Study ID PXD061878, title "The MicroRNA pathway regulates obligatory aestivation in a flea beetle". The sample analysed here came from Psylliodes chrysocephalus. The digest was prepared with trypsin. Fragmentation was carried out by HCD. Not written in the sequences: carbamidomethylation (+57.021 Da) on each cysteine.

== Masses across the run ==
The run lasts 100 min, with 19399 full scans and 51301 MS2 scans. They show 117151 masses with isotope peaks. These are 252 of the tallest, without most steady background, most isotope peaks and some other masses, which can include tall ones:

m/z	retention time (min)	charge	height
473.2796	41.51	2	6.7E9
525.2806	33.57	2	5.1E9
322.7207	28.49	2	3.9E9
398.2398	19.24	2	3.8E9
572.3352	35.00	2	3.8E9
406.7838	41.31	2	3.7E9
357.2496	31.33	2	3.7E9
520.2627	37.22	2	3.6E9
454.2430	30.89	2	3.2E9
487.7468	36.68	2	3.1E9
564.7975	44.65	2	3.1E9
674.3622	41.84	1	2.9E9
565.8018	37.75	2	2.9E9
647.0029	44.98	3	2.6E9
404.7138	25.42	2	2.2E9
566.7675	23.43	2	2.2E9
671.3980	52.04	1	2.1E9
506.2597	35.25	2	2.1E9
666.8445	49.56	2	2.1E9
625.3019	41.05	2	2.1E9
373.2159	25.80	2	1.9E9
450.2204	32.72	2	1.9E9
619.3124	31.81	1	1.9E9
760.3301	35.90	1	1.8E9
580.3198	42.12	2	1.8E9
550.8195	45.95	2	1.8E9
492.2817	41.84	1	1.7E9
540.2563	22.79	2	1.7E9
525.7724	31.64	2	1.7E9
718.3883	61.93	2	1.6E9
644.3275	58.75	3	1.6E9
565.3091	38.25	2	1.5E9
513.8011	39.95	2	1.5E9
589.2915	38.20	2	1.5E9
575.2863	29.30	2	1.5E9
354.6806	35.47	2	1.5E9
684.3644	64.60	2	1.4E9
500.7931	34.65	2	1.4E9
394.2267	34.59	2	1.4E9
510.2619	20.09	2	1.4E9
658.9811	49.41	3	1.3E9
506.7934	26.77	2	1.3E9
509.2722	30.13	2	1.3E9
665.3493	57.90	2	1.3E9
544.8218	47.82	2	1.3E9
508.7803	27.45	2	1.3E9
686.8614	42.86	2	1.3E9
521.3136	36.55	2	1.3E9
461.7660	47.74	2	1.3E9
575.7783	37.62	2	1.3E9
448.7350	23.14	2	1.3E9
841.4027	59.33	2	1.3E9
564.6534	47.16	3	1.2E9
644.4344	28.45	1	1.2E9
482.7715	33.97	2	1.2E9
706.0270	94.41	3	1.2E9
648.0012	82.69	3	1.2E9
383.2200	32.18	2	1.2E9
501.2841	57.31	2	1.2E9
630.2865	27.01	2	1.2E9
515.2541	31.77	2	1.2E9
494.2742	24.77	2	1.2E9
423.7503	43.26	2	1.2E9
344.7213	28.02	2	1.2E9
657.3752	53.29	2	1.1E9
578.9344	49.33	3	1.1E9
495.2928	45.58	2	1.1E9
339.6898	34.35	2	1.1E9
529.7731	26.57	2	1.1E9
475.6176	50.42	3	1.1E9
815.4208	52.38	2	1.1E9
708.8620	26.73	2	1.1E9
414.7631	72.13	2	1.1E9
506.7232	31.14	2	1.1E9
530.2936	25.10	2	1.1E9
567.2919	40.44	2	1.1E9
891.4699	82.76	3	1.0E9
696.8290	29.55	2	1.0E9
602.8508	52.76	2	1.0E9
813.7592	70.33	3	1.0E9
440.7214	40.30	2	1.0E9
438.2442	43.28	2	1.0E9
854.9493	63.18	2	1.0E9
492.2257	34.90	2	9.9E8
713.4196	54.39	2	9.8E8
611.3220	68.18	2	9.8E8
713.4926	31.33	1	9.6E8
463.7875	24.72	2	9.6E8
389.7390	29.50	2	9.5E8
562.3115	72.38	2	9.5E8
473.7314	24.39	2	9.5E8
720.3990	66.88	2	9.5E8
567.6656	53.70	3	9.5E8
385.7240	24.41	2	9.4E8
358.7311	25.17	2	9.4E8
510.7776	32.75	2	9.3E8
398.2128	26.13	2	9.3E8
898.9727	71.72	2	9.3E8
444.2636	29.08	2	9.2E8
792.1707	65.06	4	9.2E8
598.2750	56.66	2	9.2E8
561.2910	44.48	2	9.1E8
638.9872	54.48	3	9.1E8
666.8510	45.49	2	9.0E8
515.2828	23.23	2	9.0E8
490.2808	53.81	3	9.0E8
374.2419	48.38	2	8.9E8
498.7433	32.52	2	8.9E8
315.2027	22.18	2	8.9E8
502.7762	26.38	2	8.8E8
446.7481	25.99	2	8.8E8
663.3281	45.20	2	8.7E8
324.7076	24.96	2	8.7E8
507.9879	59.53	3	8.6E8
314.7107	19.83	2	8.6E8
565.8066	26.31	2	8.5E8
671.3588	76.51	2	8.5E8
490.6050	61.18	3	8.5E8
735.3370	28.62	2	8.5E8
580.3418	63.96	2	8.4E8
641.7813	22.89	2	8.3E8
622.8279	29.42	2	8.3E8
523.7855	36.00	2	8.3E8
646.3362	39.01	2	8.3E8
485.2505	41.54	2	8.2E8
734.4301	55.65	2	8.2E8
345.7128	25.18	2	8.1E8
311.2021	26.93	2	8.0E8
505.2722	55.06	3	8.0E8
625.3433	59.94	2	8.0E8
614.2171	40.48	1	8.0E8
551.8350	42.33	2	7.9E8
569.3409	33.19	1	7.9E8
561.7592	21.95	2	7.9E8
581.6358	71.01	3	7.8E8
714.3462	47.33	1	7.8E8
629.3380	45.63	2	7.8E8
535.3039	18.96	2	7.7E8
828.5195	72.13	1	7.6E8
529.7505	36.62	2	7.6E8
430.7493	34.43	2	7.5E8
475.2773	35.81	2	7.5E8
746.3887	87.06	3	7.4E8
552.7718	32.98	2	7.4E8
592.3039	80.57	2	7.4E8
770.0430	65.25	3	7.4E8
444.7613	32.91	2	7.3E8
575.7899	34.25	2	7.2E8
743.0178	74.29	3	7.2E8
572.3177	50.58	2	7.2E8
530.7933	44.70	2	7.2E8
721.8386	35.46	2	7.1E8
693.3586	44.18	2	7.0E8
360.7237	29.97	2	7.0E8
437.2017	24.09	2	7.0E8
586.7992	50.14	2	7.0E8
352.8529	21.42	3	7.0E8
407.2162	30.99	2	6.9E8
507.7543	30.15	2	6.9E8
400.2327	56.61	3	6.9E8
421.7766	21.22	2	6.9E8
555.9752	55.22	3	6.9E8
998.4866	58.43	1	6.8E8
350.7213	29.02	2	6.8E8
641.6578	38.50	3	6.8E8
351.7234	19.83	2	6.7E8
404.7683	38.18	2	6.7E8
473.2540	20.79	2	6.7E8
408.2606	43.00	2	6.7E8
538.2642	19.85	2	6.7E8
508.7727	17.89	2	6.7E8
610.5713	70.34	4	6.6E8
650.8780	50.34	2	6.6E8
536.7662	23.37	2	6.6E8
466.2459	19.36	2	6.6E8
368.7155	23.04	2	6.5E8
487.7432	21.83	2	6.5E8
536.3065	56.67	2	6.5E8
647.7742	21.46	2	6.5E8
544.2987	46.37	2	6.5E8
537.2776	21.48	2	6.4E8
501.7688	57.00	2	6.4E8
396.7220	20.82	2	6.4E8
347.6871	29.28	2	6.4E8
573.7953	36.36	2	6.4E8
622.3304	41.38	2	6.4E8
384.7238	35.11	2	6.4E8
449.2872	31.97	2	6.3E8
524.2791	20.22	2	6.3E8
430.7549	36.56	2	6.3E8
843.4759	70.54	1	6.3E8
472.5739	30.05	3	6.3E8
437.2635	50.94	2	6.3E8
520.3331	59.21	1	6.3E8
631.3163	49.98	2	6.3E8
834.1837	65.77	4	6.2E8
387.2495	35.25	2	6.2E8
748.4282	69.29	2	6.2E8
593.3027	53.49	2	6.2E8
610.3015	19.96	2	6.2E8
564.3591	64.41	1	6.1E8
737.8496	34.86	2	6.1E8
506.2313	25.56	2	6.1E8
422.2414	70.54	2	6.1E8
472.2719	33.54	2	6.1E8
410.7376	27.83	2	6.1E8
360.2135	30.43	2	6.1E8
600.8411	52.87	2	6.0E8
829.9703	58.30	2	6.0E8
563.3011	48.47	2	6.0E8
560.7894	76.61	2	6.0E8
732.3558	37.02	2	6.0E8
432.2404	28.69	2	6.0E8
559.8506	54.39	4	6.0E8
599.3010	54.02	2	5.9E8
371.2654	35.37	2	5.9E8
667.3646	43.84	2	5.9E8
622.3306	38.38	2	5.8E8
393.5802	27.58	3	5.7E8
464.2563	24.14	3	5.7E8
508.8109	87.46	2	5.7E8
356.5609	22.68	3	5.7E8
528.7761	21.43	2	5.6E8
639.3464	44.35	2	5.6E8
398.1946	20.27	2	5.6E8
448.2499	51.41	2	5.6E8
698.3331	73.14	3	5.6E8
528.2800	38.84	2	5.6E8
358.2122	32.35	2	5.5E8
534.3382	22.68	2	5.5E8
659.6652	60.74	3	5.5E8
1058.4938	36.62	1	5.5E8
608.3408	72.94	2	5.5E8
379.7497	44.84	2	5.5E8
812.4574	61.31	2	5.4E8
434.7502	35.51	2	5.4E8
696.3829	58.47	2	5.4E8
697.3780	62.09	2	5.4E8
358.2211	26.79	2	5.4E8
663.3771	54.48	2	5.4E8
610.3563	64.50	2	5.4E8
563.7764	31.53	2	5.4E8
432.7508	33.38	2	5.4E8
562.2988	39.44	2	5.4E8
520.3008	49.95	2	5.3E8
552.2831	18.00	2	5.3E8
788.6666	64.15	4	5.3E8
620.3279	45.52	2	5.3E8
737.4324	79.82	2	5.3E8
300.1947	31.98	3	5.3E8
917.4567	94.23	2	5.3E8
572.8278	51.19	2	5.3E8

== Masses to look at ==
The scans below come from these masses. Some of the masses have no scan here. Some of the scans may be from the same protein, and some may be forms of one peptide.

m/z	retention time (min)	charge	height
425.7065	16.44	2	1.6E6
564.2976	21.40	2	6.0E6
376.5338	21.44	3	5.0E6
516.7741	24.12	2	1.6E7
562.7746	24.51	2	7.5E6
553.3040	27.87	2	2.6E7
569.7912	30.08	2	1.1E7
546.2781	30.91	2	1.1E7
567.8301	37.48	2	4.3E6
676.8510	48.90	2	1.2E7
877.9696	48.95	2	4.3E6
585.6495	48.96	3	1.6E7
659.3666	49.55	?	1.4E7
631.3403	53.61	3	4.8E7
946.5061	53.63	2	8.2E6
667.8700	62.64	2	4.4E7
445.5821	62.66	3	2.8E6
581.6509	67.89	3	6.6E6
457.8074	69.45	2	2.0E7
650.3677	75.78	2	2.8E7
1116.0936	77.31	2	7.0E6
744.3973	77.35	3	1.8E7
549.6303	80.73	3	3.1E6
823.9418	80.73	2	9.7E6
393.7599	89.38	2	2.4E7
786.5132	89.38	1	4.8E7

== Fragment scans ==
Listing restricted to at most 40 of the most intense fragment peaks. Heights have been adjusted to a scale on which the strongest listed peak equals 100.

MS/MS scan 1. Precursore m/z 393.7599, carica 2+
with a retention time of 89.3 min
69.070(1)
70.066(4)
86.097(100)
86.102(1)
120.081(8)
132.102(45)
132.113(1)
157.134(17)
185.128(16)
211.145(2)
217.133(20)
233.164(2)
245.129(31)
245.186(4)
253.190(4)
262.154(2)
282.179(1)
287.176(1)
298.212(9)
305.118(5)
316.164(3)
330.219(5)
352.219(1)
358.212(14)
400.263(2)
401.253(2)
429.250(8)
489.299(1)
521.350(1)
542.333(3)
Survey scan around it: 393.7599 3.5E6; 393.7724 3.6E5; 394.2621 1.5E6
Possible sequences:
1) AIIPFIL - strong
From: Ubiquitin-like domain-containing protein (PSYICH_LOCUS4373, A0A9P0CIX8)
Fragment matches: Imm-P at 70.07, Imm-L/I at 86.10, Imm-F at 120.08, y1 at 132.10, a2 at 157.13, b2 at 185.13, internal IP at 211.15, internal PF-CO at 217.13, internal PF at 245.13, y2 at 245.19, b3 at 298.21, internal IPF at 358.21, b5 at 542.33

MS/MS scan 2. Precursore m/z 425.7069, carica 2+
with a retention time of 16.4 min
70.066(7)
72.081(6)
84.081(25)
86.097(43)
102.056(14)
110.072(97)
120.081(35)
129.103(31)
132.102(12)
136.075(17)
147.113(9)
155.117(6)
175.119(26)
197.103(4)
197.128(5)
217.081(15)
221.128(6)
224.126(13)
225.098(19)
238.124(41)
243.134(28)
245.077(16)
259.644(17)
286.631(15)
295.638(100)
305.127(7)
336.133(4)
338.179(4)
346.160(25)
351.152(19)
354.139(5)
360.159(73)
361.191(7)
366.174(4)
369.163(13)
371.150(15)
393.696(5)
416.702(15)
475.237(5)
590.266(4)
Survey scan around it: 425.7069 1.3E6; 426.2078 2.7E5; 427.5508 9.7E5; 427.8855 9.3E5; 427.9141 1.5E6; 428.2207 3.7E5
Possible sequences:
1) HSIHDEL - weak
From: Thioredoxin domain-containing protein (PSYICH_LOCUS3055, A0A9P0CJM9), if the peptide is right
Fragment matches: Imm-L/I at 86.10, Imm-E at 102.06, Imm-H at 110.07, y1 at 132.10, a2 at 197.10, internal DE-CO at 217.08, b2 at 225.10, b4++ at 238.12, y2-H2O at 243.13, internal DE at 245.08, b5-H2O++ at 286.63, b5++ at 295.64, b3 at 338.18, b6-H2O++ at 351.15, b6++ at 360.16, internal IHD at 366.17, p-H2O++ at 416.70, b4 at 475.24, b5 at 590.27

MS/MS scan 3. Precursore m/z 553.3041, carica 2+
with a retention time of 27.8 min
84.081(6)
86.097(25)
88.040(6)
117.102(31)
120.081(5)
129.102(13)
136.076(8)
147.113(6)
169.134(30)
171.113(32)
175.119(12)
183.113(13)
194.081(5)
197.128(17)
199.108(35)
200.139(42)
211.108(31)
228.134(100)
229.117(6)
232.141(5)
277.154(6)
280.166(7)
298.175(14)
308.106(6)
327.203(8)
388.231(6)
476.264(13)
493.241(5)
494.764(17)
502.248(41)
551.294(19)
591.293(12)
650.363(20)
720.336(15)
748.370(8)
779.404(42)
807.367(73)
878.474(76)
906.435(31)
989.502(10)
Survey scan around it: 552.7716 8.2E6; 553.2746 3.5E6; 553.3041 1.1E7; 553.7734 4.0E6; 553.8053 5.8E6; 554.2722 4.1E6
Possible sequences:
1) VQVEVYNVR - very strong
From: Ubiquitin-like domain-containing protein (PSYICH_LOCUS4373, A0A9P0CIX8)
Fragment matches: Imm-Y at 136.08, y1 at 175.12, a2 at 200.14, b2-NH3 at 211.11, b2 at 228.13, internal VE at 229.12, b3 at 327.20, y3 at 388.23, y8-H2O++ at 494.76, y4 at 551.29, y5 at 650.36, y6 at 779.40, y7 at 878.47, y8-NH3 at 989.50

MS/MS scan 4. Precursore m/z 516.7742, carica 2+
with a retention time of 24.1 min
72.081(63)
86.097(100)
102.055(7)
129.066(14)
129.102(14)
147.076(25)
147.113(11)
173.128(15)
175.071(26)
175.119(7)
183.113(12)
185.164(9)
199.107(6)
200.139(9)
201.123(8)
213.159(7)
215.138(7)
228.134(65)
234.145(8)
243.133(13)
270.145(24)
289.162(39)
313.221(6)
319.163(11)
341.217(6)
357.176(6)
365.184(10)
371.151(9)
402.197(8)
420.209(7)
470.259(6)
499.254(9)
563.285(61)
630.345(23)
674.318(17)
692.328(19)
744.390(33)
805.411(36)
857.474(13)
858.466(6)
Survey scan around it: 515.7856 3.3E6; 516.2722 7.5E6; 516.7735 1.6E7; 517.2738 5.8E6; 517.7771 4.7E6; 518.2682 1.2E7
Possible sequences:
1) AGVLEPTMSK - very strong
From: T-complex protein 1 subunit alpha (PSYICH_LOCUS13950, A0A9P0D6S4)
Fragment matches: Imm-V at 72.08, Imm-L/I at 86.10, Imm-E at 102.06, b2 at 129.07, y1-H2O at 129.10, y1 at 147.11, internal VL-CO at 185.16, internal PT at 199.11, a3 at 200.14, internal VL at 213.16, internal LE-CO at 215.14, b3 at 228.13, y2 at 234.15, internal LE at 243.13, a4 at 313.22, b4 at 341.22, y3 at 365.18, b5 at 470.26, y5 at 563.29, y6-H2O at 674.32, y6 at 692.33, y7 at 805.41

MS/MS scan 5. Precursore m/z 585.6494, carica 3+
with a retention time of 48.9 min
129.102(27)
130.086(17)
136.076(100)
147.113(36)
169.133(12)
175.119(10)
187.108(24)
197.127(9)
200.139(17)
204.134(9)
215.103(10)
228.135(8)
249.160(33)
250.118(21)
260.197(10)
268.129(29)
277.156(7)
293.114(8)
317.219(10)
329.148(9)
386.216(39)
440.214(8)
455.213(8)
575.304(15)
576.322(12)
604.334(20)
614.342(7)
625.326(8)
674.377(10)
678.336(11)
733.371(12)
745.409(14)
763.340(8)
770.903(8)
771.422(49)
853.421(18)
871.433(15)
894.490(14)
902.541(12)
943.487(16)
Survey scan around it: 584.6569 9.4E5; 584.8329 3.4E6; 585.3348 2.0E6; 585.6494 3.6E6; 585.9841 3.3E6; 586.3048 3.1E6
Possible sequences:
1) YIQDHLTIPVEELGK - very strong
From: T-complex protein 1 subunit alpha (PSYICH_LOCUS13950, A0A9P0D6S4)
Fragment matches: y1-H2O at 129.10, y1-NH3 at 130.09, Imm-Y at 136.08, y1 at 147.11, internal PV-CO at 169.13, y2-NH3 at 187.11, internal PV at 197.13, y2 at 204.13, a2 at 249.16, b2 at 277.16, y3 at 317.22, y7++ at 386.22, internal PVEE at 455.21, y5 at 575.30, y6 at 674.38, y7 at 771.42, b7-H2O at 853.42, b7 at 871.43

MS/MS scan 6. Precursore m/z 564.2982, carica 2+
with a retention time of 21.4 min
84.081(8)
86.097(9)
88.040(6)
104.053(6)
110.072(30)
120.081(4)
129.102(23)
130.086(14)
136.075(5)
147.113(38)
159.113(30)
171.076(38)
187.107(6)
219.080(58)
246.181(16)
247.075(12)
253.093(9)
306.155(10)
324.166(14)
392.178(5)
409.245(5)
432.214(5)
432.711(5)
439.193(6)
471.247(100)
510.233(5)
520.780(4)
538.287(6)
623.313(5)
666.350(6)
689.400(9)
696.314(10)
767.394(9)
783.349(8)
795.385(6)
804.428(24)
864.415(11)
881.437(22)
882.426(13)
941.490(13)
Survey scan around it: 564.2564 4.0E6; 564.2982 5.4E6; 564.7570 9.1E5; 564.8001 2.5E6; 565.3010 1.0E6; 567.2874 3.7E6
Possible sequences:
1) SVHDALCVVK - very strong
From: T-complex protein 1 subunit alpha (PSYICH_LOCUS13950, A0A9P0D6S4)
Fragment matches: Imm-K-NH3 at 84.08, Imm-L/I at 86.10, Imm-D at 88.04, Imm-H at 110.07, y1-H2O at 129.10, y1-NH3 at 130.09, y1 at 147.11, a2 at 159.11, b2 at 187.11, y2 at 246.18, internal HD at 253.09, b3-H2O at 306.16, b3 at 324.17, b7++ at 392.18, b4 at 439.19, y8++ at 471.25, b5 at 510.23, y9++ at 520.78, b6 at 623.31, y6 at 689.40, b7 at 783.35, y7 at 804.43, y8 at 941.49
Another precursor seems to contribute: DMNTQEYVK/2 at m/z 564.26, with b2 at 247.08, y3 at 409.25, y4 at 538.29, y5 at 666.35, y6 at 767.39, y7 at 881.44

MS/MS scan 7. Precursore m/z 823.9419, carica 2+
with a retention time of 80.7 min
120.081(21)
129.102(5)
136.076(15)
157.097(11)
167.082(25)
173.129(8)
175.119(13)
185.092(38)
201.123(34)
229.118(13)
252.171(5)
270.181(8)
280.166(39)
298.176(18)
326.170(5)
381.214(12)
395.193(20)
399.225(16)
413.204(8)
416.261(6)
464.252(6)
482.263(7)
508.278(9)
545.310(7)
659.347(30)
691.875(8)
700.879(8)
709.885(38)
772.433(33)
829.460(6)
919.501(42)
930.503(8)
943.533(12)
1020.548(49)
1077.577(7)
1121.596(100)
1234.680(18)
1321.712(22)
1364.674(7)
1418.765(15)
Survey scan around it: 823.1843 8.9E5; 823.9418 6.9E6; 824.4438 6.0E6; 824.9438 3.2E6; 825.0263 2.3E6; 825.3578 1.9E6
Possible sequences:
1) DLPSITTFINEQLR - very strong
From: Thioredoxin domain-containing protein (PSYICH_LOCUS3055, A0A9P0CJM9)
Fragment matches: Imm-F at 120.08, internal PS-CO at 157.10, internal PS-H2O at 167.08, y1 at 175.12, internal PS at 185.09, a2 at 201.12, b2 at 229.12, a3 at 298.18, b3 at 326.17, b4-H2O at 395.19, internal PSIT at 399.23, b4 at 413.20, y3 at 416.26, b5-H2O at 508.28, y4 at 545.31, y5 at 659.35, y12-H2O++ at 700.88, y12++ at 709.89, y6 at 772.43, y7 at 919.50, y8 at 1020.55, y9 at 1121.60, y10 at 1234.68, y11 at 1321.71, y12 at 1418.77

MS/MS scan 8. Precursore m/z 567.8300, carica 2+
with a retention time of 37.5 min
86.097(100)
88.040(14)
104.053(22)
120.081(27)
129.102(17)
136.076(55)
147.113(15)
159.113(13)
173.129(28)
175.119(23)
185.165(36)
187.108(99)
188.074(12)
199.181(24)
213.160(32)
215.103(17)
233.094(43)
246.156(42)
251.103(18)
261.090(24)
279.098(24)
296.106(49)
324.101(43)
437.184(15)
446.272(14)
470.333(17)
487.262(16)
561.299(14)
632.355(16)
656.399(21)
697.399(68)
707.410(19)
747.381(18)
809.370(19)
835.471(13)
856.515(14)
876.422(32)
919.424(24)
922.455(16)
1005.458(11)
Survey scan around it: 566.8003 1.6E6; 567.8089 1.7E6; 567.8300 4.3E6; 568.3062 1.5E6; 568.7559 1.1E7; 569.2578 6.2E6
Possible sequences:
1) VSIQSGVAFVK - strong
From: Thioredoxin domain-containing protein (PSYICH_LOCUS3055, A0A9P0CJM9)
Fragment matches: Imm-L/I at 86.10, Imm-F at 120.08, y1-H2O at 129.10, y1 at 147.11, a2 at 159.11, b2 at 187.11, y7 at 707.41, y8 at 835.47
Another precursor seems to contribute: MEEDWASLR/2 at m/z 568.76, with y1 at 175.12, b2 at 261.09, y4 at 446.27, y5 at 632.36, y6 at 747.38, y7 at 876.42, y8 at 1005.46

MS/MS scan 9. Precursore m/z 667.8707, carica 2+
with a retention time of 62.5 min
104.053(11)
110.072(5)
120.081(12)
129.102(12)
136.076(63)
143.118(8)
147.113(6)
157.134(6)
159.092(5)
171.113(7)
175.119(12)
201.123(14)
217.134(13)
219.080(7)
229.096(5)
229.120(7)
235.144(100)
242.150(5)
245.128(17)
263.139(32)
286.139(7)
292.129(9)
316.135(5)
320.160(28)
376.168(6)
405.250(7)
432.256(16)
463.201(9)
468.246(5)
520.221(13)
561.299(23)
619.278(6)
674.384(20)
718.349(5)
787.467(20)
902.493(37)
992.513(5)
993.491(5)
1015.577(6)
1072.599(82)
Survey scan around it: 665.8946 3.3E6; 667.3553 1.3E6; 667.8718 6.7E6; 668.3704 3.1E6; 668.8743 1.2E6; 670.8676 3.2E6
Possible sequences:
1) YVGLDLIEGTVR - very strong
From: T-complex protein 1 subunit alpha (PSYICH_LOCUS13950, A0A9P0D6S4)
Fragment matches: Imm-Y at 136.08, internal GL-CO at 143.12, internal GL at 171.11, y1 at 175.12, internal TV at 201.12, internal LD at 229.12, a2 at 235.14, b2-H2O at 245.13, b2 at 263.14, internal GLD at 286.14, b3 at 320.16, y4 at 432.26, y5 at 561.30, y6 at 674.38, y7 at 787.47, y8 at 902.49, y9 at 1015.58, y10 at 1072.60

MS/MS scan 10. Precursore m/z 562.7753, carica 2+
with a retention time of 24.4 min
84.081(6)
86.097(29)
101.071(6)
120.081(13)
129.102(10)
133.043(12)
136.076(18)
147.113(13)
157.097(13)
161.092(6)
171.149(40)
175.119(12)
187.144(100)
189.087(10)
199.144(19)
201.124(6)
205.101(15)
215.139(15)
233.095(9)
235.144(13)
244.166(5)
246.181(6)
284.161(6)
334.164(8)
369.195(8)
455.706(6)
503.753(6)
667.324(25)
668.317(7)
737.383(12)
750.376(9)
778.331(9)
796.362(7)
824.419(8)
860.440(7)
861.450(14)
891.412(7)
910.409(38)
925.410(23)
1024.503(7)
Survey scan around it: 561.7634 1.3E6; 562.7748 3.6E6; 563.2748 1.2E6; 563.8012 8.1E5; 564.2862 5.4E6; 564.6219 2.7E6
Possible sequences:
1) TICNNFEVK - very strong
From: Thioredoxin domain-containing protein (PSYICH_LOCUS3055, A0A9P0CJM9)
Fragment matches: Imm-K-NH3 at 84.08, Imm-L/I at 86.10, Imm-F at 120.08, y1-H2O at 129.10, Imm-C(cam) at 133.04, y1 at 147.11, a2 at 187.14, b2 at 215.14, y2 at 246.18, y7++ at 455.71, y6 at 750.38, y7 at 910.41

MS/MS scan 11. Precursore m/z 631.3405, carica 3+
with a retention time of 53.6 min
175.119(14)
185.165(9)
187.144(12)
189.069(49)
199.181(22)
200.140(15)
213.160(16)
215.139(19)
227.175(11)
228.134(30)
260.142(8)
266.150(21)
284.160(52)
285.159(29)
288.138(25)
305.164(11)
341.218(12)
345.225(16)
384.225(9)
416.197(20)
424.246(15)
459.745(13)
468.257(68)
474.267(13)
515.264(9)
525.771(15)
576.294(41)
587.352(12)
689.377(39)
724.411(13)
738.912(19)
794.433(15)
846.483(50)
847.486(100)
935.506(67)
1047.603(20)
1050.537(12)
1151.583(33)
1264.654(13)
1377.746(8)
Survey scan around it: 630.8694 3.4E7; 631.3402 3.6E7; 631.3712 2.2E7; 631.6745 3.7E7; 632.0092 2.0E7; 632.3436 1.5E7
Possible sequences:
1) MGVQVLITDPNHLEGIR - very strong
From: T-complex protein 1 subunit alpha (PSYICH_LOCUS13950, A0A9P0D6S4)
Fragment matches: y1 at 175.12, internal VL-CO at 185.17, internal IT-CO at 187.14, b2 at 189.07, internal LI-CO at 199.18, internal VQ-CO at 200.14, internal VL at 213.16, internal IT at 215.14, internal LI at 227.18, internal VQ at 228.13, a3 at 260.14, internal GVQ at 285.16, b3 at 288.14, internal QVL at 341.22, y3 at 345.23, internal GVQV at 384.23, b4 at 416.20, y8-NH3++ at 459.75, y8++ at 468.26, y4 at 474.27, b5 at 515.26, y9++ at 525.77, y10++ at 576.29, y5 at 587.35, y12++ at 689.38, y6 at 724.41, y13++ at 738.91, y14-NH3++ at 794.43, y8 at 935.51, y9 at 1050.54, y10 at 1151.58, y11 at 1264.65, y12 at 1377.75

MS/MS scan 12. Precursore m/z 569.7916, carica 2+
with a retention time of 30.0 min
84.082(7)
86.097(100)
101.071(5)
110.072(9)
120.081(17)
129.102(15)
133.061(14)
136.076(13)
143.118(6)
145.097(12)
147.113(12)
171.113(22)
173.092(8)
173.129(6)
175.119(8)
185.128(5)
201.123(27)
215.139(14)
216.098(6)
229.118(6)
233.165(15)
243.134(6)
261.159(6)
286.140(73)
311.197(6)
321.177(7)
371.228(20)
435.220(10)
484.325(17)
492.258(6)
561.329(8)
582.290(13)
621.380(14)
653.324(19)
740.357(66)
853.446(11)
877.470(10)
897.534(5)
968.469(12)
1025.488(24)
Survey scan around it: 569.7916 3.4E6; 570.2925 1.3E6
Possible sequences:
1) LGDISAFNSSK - very strong
From: Ubiquitin-like domain-containing protein (PSYICH_LOCUS4373, A0A9P0CIX8)
Fragment matches: Imm-K-NH3 at 84.08, Imm-L/I at 86.10, Imm-F at 120.08, y1-H2O at 129.10, a2 at 143.12, y1 at 147.11, b2 at 171.11, internal IS-CO at 173.13, internal IS at 201.12, internal DI at 229.12, b3 at 286.14, y3 at 321.18, y4 at 435.22, y5 at 582.29, y6 at 653.32, y7 at 740.36, y8 at 853.45, y9 at 968.47, y10 at 1025.49

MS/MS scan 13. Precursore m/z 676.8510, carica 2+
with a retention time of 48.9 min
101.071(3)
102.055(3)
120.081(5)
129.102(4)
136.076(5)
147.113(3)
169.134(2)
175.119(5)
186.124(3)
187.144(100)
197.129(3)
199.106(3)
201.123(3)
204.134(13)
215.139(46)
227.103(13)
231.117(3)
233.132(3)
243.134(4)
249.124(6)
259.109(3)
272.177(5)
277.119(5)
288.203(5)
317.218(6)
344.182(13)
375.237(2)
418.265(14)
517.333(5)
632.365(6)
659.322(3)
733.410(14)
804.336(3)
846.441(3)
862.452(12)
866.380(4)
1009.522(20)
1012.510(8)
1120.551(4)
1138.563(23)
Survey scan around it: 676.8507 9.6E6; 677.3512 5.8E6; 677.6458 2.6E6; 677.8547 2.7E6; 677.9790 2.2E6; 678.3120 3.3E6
Possible sequences:
1) TLEFETDVTIGK - very strong
From: Thioredoxin domain-containing protein (PSYICH_LOCUS3055, A0A9P0CJM9)
Fragment matches: Imm-E at 102.06, Imm-F at 120.08, y1-H2O at 129.10, y1 at 147.11, y2-H2O at 186.12, a2 at 187.14, b2-H2O at 197.13, internal VT at 201.12, y2 at 204.13, b2 at 215.14, internal LE at 243.13, internal EF-CO at 249.12, internal EF-H2O at 259.11, internal EF at 277.12, y3 at 317.22, b3 at 344.18, y4 at 418.27, y5 at 517.33, y6 at 632.37, y7 at 733.41, y8 at 862.45, y9 at 1009.52, y10-H2O at 1120.55, y10 at 1138.56

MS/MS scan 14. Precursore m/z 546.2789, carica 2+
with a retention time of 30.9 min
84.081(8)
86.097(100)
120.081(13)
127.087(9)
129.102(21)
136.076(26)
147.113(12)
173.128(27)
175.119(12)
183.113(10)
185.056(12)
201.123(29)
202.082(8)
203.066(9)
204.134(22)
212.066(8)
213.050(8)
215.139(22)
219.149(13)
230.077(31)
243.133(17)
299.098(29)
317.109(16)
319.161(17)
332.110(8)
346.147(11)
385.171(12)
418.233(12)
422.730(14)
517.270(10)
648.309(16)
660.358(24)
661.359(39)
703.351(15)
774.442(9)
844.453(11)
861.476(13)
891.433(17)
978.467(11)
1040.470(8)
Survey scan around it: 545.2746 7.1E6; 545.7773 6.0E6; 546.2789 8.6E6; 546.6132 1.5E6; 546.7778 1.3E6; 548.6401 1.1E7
Possible sequences:
1) LSSTWDNLR - very strong
From: Thioredoxin domain-containing protein (PSYICH_LOCUS3055, A0A9P0CJM9)
Fragment matches: Imm-L/I at 86.10, a2 at 173.13, y1 at 175.12, b2-H2O at 183.11, b2 at 201.12, y4 at 517.27, y5 at 703.35, y7 at 891.43, y8 at 978.47

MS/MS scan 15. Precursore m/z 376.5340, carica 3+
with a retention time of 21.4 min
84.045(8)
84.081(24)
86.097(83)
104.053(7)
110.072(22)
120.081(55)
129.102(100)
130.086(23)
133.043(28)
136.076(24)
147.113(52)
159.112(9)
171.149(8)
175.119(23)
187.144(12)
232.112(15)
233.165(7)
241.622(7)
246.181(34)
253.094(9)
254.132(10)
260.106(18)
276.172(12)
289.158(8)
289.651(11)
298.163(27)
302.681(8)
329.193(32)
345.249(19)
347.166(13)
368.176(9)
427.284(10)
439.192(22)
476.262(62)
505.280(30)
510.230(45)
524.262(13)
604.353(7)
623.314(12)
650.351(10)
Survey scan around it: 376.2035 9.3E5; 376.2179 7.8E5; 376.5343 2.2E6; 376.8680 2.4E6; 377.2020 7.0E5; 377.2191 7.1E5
The same neutral mass as scan 6, at another charge and at about the same time. The peaks in common include that scan's b4, b5, b6, y1 and y2.
Possible sequences:
1) SVHDALCVVK - very strong
From: T-complex protein 1 subunit alpha (PSYICH_LOCUS13950, A0A9P0D6S4)
Fragment matches: Imm-K-NH3 at 84.08, Imm-L/I at 86.10, Imm-H at 110.07, y1-H2O at 129.10, y1-NH3 at 130.09, Imm-C(cam) at 133.04, y1 at 147.11, a2 at 159.11, y2 at 246.18, y3 at 345.25, b4 at 439.19, y4 at 505.28, b5 at 510.23, b6 at 623.31

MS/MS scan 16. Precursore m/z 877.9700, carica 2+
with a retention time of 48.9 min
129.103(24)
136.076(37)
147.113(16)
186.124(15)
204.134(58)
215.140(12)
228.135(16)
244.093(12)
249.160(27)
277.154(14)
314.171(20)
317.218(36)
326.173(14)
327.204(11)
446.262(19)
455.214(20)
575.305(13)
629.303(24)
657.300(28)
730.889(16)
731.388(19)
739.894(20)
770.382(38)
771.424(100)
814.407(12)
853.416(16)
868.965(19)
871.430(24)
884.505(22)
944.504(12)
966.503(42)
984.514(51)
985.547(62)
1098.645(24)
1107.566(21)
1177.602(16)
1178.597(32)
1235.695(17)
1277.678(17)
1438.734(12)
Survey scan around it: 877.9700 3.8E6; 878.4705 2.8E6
The same neutral mass as scan 5, at another charge and at about the same time. Shared peaks include that scan's b2, b7, y1, y2, y3, y5 and y7.
Possible sequences:
1) YIQDHLTIPVEELGK - very strong
From: T-complex protein 1 subunit alpha (PSYICH_LOCUS13950, A0A9P0D6S4)
Fragment matches: y1-H2O at 129.10, Imm-Y at 136.08, y1 at 147.11, y2-H2O at 186.12, y2 at 204.13, internal LT at 215.14, internal QD at 244.09, a2 at 249.16, b2 at 277.15, y3 at 317.22, internal PVE at 326.17, y4 at 446.26, internal PVEE at 455.21, y5 at 575.31, a5 at 629.30, b5 at 657.30, y13-H2O++ at 730.89, y13-NH3++ at 731.39, y13++ at 739.89, b6 at 770.38, y7 at 771.42, b7-H2O at 853.42, p-H2O++ at 868.97, b7 at 871.43, y8 at 884.51, b8-H2O at 966.50, b8 at 984.51, y9 at 985.55, y10 at 1098.65, y11 at 1235.70, b12 at 1438.73

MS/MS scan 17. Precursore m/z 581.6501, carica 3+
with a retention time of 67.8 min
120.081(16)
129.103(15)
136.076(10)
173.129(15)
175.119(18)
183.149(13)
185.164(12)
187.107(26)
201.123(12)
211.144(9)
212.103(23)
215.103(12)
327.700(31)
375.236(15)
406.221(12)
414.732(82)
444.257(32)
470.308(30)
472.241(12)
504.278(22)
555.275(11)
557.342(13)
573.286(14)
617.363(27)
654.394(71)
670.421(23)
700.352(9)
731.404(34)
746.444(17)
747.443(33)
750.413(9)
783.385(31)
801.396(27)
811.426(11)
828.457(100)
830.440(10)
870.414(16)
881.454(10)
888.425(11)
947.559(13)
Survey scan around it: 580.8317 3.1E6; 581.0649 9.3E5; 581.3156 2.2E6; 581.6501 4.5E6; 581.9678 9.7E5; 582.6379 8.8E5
Possible sequences:
1) DLKDDLTIPNLESLR picked at isotope +1 - very strong
From: Ubiquitin-like domain-containing protein (PSYICH_LOCUS4373, A0A9P0CIX8)
Fragment matches: y1 at 175.12, internal IP-CO at 183.15, a2 at 201.12, internal IP at 211.14, internal PN at 212.10, y3 at 375.24, y7-NH3++ at 406.22, y7++ at 414.73, b4 at 472.24, y4 at 504.28, y5 at 617.36, b6 at 700.35, y6 at 731.40, b7-H2O at 783.39, b7 at 801.40, y7-NH3 at 811.43, y7 at 828.46

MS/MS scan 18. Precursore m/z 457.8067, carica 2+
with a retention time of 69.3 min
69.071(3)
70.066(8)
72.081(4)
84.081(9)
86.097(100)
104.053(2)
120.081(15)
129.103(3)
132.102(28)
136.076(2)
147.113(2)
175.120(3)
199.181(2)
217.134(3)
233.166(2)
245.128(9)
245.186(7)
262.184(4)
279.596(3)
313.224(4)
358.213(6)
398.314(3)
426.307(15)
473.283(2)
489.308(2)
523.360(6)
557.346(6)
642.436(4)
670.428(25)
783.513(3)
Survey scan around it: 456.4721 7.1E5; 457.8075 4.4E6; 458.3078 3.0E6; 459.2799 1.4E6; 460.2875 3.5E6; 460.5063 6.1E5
Compared with scan 1, this peptide measures about 128.09 Da heavier. The peaks in common include that scan's y1 and y2. Shifted by that mass: scan 1's b2 to 313.22 (b3 here), b3 to 426.31 (b4 here), b5 to 670.43 (b6 here).
Possible sequences:
1) KAIIPFIL - very strong
From: Ubiquitin-like domain-containing protein (PSYICH_LOCUS4373, A0A9P0CIX8)
Fragment matches: Imm-P at 70.07, Imm-K-NH3 at 84.08, Imm-L/I at 86.10, Imm-F at 120.08, y1 at 132.10, internal PF-CO at 217.13, internal PF at 245.13, y2 at 245.19, b5++ at 262.18, b3 at 313.22, internal IPF at 358.21, a4 at 398.31, b4 at 426.31, y4 at 489.31, b5 at 523.36, a6 at 642.44, b6 at 670.43, b7 at 783.51

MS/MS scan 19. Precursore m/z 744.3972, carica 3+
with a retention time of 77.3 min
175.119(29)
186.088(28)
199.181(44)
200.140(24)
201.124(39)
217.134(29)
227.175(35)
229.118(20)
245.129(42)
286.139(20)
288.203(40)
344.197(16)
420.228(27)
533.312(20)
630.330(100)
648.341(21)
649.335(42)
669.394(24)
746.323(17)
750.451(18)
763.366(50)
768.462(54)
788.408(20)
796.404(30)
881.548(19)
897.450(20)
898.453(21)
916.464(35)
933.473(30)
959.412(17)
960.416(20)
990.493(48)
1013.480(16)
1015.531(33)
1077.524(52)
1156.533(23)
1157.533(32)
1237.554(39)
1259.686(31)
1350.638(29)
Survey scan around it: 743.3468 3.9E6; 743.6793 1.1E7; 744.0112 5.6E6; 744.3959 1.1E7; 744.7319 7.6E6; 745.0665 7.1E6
Possible sequences:
1) ILATGVNVILCSGGIDDLCLK - very strong
From: T-complex protein 1 subunit alpha (PSYICH_LOCUS13950, A0A9P0D6S4)
Fragment matches: a2 at 199.18, internal ID-CO at 201.12, b2 at 227.18, internal ID at 229.12, internal GID at 286.14, y3 at 420.23, y4 at 533.31, y5-H2O at 630.33, y5 at 648.34, b7 at 669.39, b8-H2O at 750.45, y6 at 763.37, b8 at 768.46, b9 at 881.55, y8 at 933.47, y9 at 990.49, y10 at 1077.52, y11 at 1237.55, y12 at 1350.64

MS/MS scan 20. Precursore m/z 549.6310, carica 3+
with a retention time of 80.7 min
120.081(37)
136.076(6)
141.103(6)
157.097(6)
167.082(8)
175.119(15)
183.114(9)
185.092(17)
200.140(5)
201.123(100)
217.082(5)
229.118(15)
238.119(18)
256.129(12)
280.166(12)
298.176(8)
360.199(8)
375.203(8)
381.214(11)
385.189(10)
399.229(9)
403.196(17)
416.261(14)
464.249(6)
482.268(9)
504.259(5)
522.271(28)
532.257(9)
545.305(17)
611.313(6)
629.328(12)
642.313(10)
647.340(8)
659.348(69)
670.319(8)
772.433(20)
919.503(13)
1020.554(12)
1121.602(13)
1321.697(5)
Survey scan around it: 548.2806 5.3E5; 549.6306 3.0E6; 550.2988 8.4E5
Same neutral mass as scan 7, at another charge and at about the same time. Recurring here: scan 7's y3, y4, y5, y6, y7, y8, y9 and y11.
Possible sequences:
1) DLPSITTFINEQLR - very strong
From: Thioredoxin domain-containing protein (PSYICH_LOCUS3055, A0A9P0CJM9)
Fragment matches: Imm-F at 120.08, internal PS-CO at 157.10, internal PS-H2O at 167.08, y1 at 175.12, internal PS at 185.09, a2 at 201.12, b2 at 229.12, a3 at 298.18, internal FIN at 375.20, y3-NH3 at 399.23, y3 at 416.26, y4 at 545.31, y5-NH3 at 642.31, internal PSITTF at 647.34, y5 at 659.35, y6 at 772.43, y7 at 919.50, y8 at 1020.55, y9 at 1121.60, y11 at 1321.70

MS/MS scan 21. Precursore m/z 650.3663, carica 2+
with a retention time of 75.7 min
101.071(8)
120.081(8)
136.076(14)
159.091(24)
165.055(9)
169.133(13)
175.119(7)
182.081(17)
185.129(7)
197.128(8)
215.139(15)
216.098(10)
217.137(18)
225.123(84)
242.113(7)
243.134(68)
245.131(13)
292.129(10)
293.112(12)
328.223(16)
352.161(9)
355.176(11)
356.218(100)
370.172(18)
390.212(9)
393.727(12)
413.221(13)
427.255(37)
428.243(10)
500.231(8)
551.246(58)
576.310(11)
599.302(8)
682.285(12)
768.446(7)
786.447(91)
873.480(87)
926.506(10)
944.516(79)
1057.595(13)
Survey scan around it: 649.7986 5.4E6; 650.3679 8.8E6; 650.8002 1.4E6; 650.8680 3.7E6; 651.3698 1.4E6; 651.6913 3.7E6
Possible sequences:
1) (+42.01)-SILASPLSVAGSR - very strong
From: T-complex protein 1 subunit alpha (PSYICH_LOCUS13950, A0A9P0D6S4)
Fragment matches: y1 at 175.12, internal LA at 185.13, a2 at 215.14, internal AGS at 216.10, b2-H2O at 225.12, b2 at 243.13, a3 at 328.22, b3 at 356.22, y4 at 390.21, y8++ at 393.73, b4 at 427.26, y6 at 576.31, y8 at 786.45, y9 at 873.48, y10-H2O at 926.51, y10 at 944.52, y11 at 1057.60

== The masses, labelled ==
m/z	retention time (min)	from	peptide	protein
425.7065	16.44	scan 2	HSIHDEL (only a guess)	Thioredoxin domain-containing protein (A0A9P0CJM9), if the peptide is right
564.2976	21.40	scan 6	SVHDALCVVK	T-complex protein 1 subunit alpha (A0A9P0D6S4)
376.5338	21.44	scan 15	SVHDALCVVK	T-complex protein 1 subunit alpha (A0A9P0D6S4)
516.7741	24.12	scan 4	AGVLEPTMSK	T-complex protein 1 subunit alpha (A0A9P0D6S4)
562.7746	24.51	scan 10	TICNNFEVK	Thioredoxin domain-containing protein (A0A9P0CJM9)
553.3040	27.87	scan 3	VQVEVYNVR	Ubiquitin-like domain-containing protein (A0A9P0CIX8)
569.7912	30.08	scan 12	LGDISAFNSSK	Ubiquitin-like domain-containing protein (A0A9P0CIX8)
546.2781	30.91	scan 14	LSSTWDNLR	Thioredoxin domain-containing protein (A0A9P0CJM9)
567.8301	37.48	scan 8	VSIQSGVAFVK	Thioredoxin domain-containing protein (A0A9P0CJM9)
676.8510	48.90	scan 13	TLEFETDVTIGK	Thioredoxin domain-containing protein (A0A9P0CJM9)
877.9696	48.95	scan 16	YIQDHLTIPVEELGK	T-complex protein 1 subunit alpha (A0A9P0D6S4)
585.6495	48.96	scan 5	YIQDHLTIPVEELGK	T-complex protein 1 subunit alpha (A0A9P0D6S4)
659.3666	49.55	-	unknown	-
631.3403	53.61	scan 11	MGVQVLITDPNHLEGIR	T-complex protein 1 subunit alpha (A0A9P0D6S4)
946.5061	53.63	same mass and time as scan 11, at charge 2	MGVQVLITDPNHLEGIR	T-complex protein 1 subunit alpha (A0A9P0D6S4)
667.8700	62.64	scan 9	YVGLDLIEGTVR	T-complex protein 1 subunit alpha (A0A9P0D6S4)
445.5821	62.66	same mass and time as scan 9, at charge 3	YVGLDLIEGTVR	T-complex protein 1 subunit alpha (A0A9P0D6S4)
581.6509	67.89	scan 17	DLKDDLTIPNLESLR picked at isotope +1	Ubiquitin-like domain-containing protein (A0A9P0CIX8)
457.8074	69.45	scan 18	KAIIPFIL	Ubiquitin-like domain-containing protein (A0A9P0CIX8)
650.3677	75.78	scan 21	(+42.01)-SILASPLSVAGSR	T-complex protein 1 subunit alpha (A0A9P0D6S4)
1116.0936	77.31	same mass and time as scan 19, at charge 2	ILATGVNVILCSGGIDDLCLK	T-complex protein 1 subunit alpha (A0A9P0D6S4)
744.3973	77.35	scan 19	ILATGVNVILCSGGIDDLCLK	T-complex protein 1 subunit alpha (A0A9P0D6S4)
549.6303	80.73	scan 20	DLPSITTFINEQLR	Thioredoxin domain-containing protein (A0A9P0CJM9)
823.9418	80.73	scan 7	DLPSITTFINEQLR	Thioredoxin domain-containing protein (A0A9P0CJM9)
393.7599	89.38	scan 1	AIIPFIL	Ubiquitin-like domain-containing protein (A0A9P0CIX8)
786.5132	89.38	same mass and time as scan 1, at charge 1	AIIPFIL	Ubiquitin-like domain-containing protein (A0A9P0CIX8)

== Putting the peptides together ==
- Scans 1, 3, 12, 17 and 18: 5 peptides of Ubiquitin-like domain-containing protein (PSYICH_LOCUS4373, A0A9P0CIX8). These scans cover residues 2-10, 14-24, 53-67 and 291-298 of its 298 residues.
- Scans 4, 5, 6, 9, 11, 15, 16, 19 and 21: 7 peptides of T-complex protein 1 subunit alpha (PSYICH_LOCUS13950, A0A9P0D6S4). These scans cover residues 2-14, 134-148, 251-267, 281-301, 394-403, 488-499 and 504-513 of its 558 residues.
- Scans 7, 8, 10, 13, 14 and 20: 5 peptides of Thioredoxin domain-containing protein (PSYICH_LOCUS3055, A0A9P0CJM9). These scans cover residues 120-133, 194-205, 213-221, 285-295 and 307-315 of its 385 residues. Scan 2 may belong here too.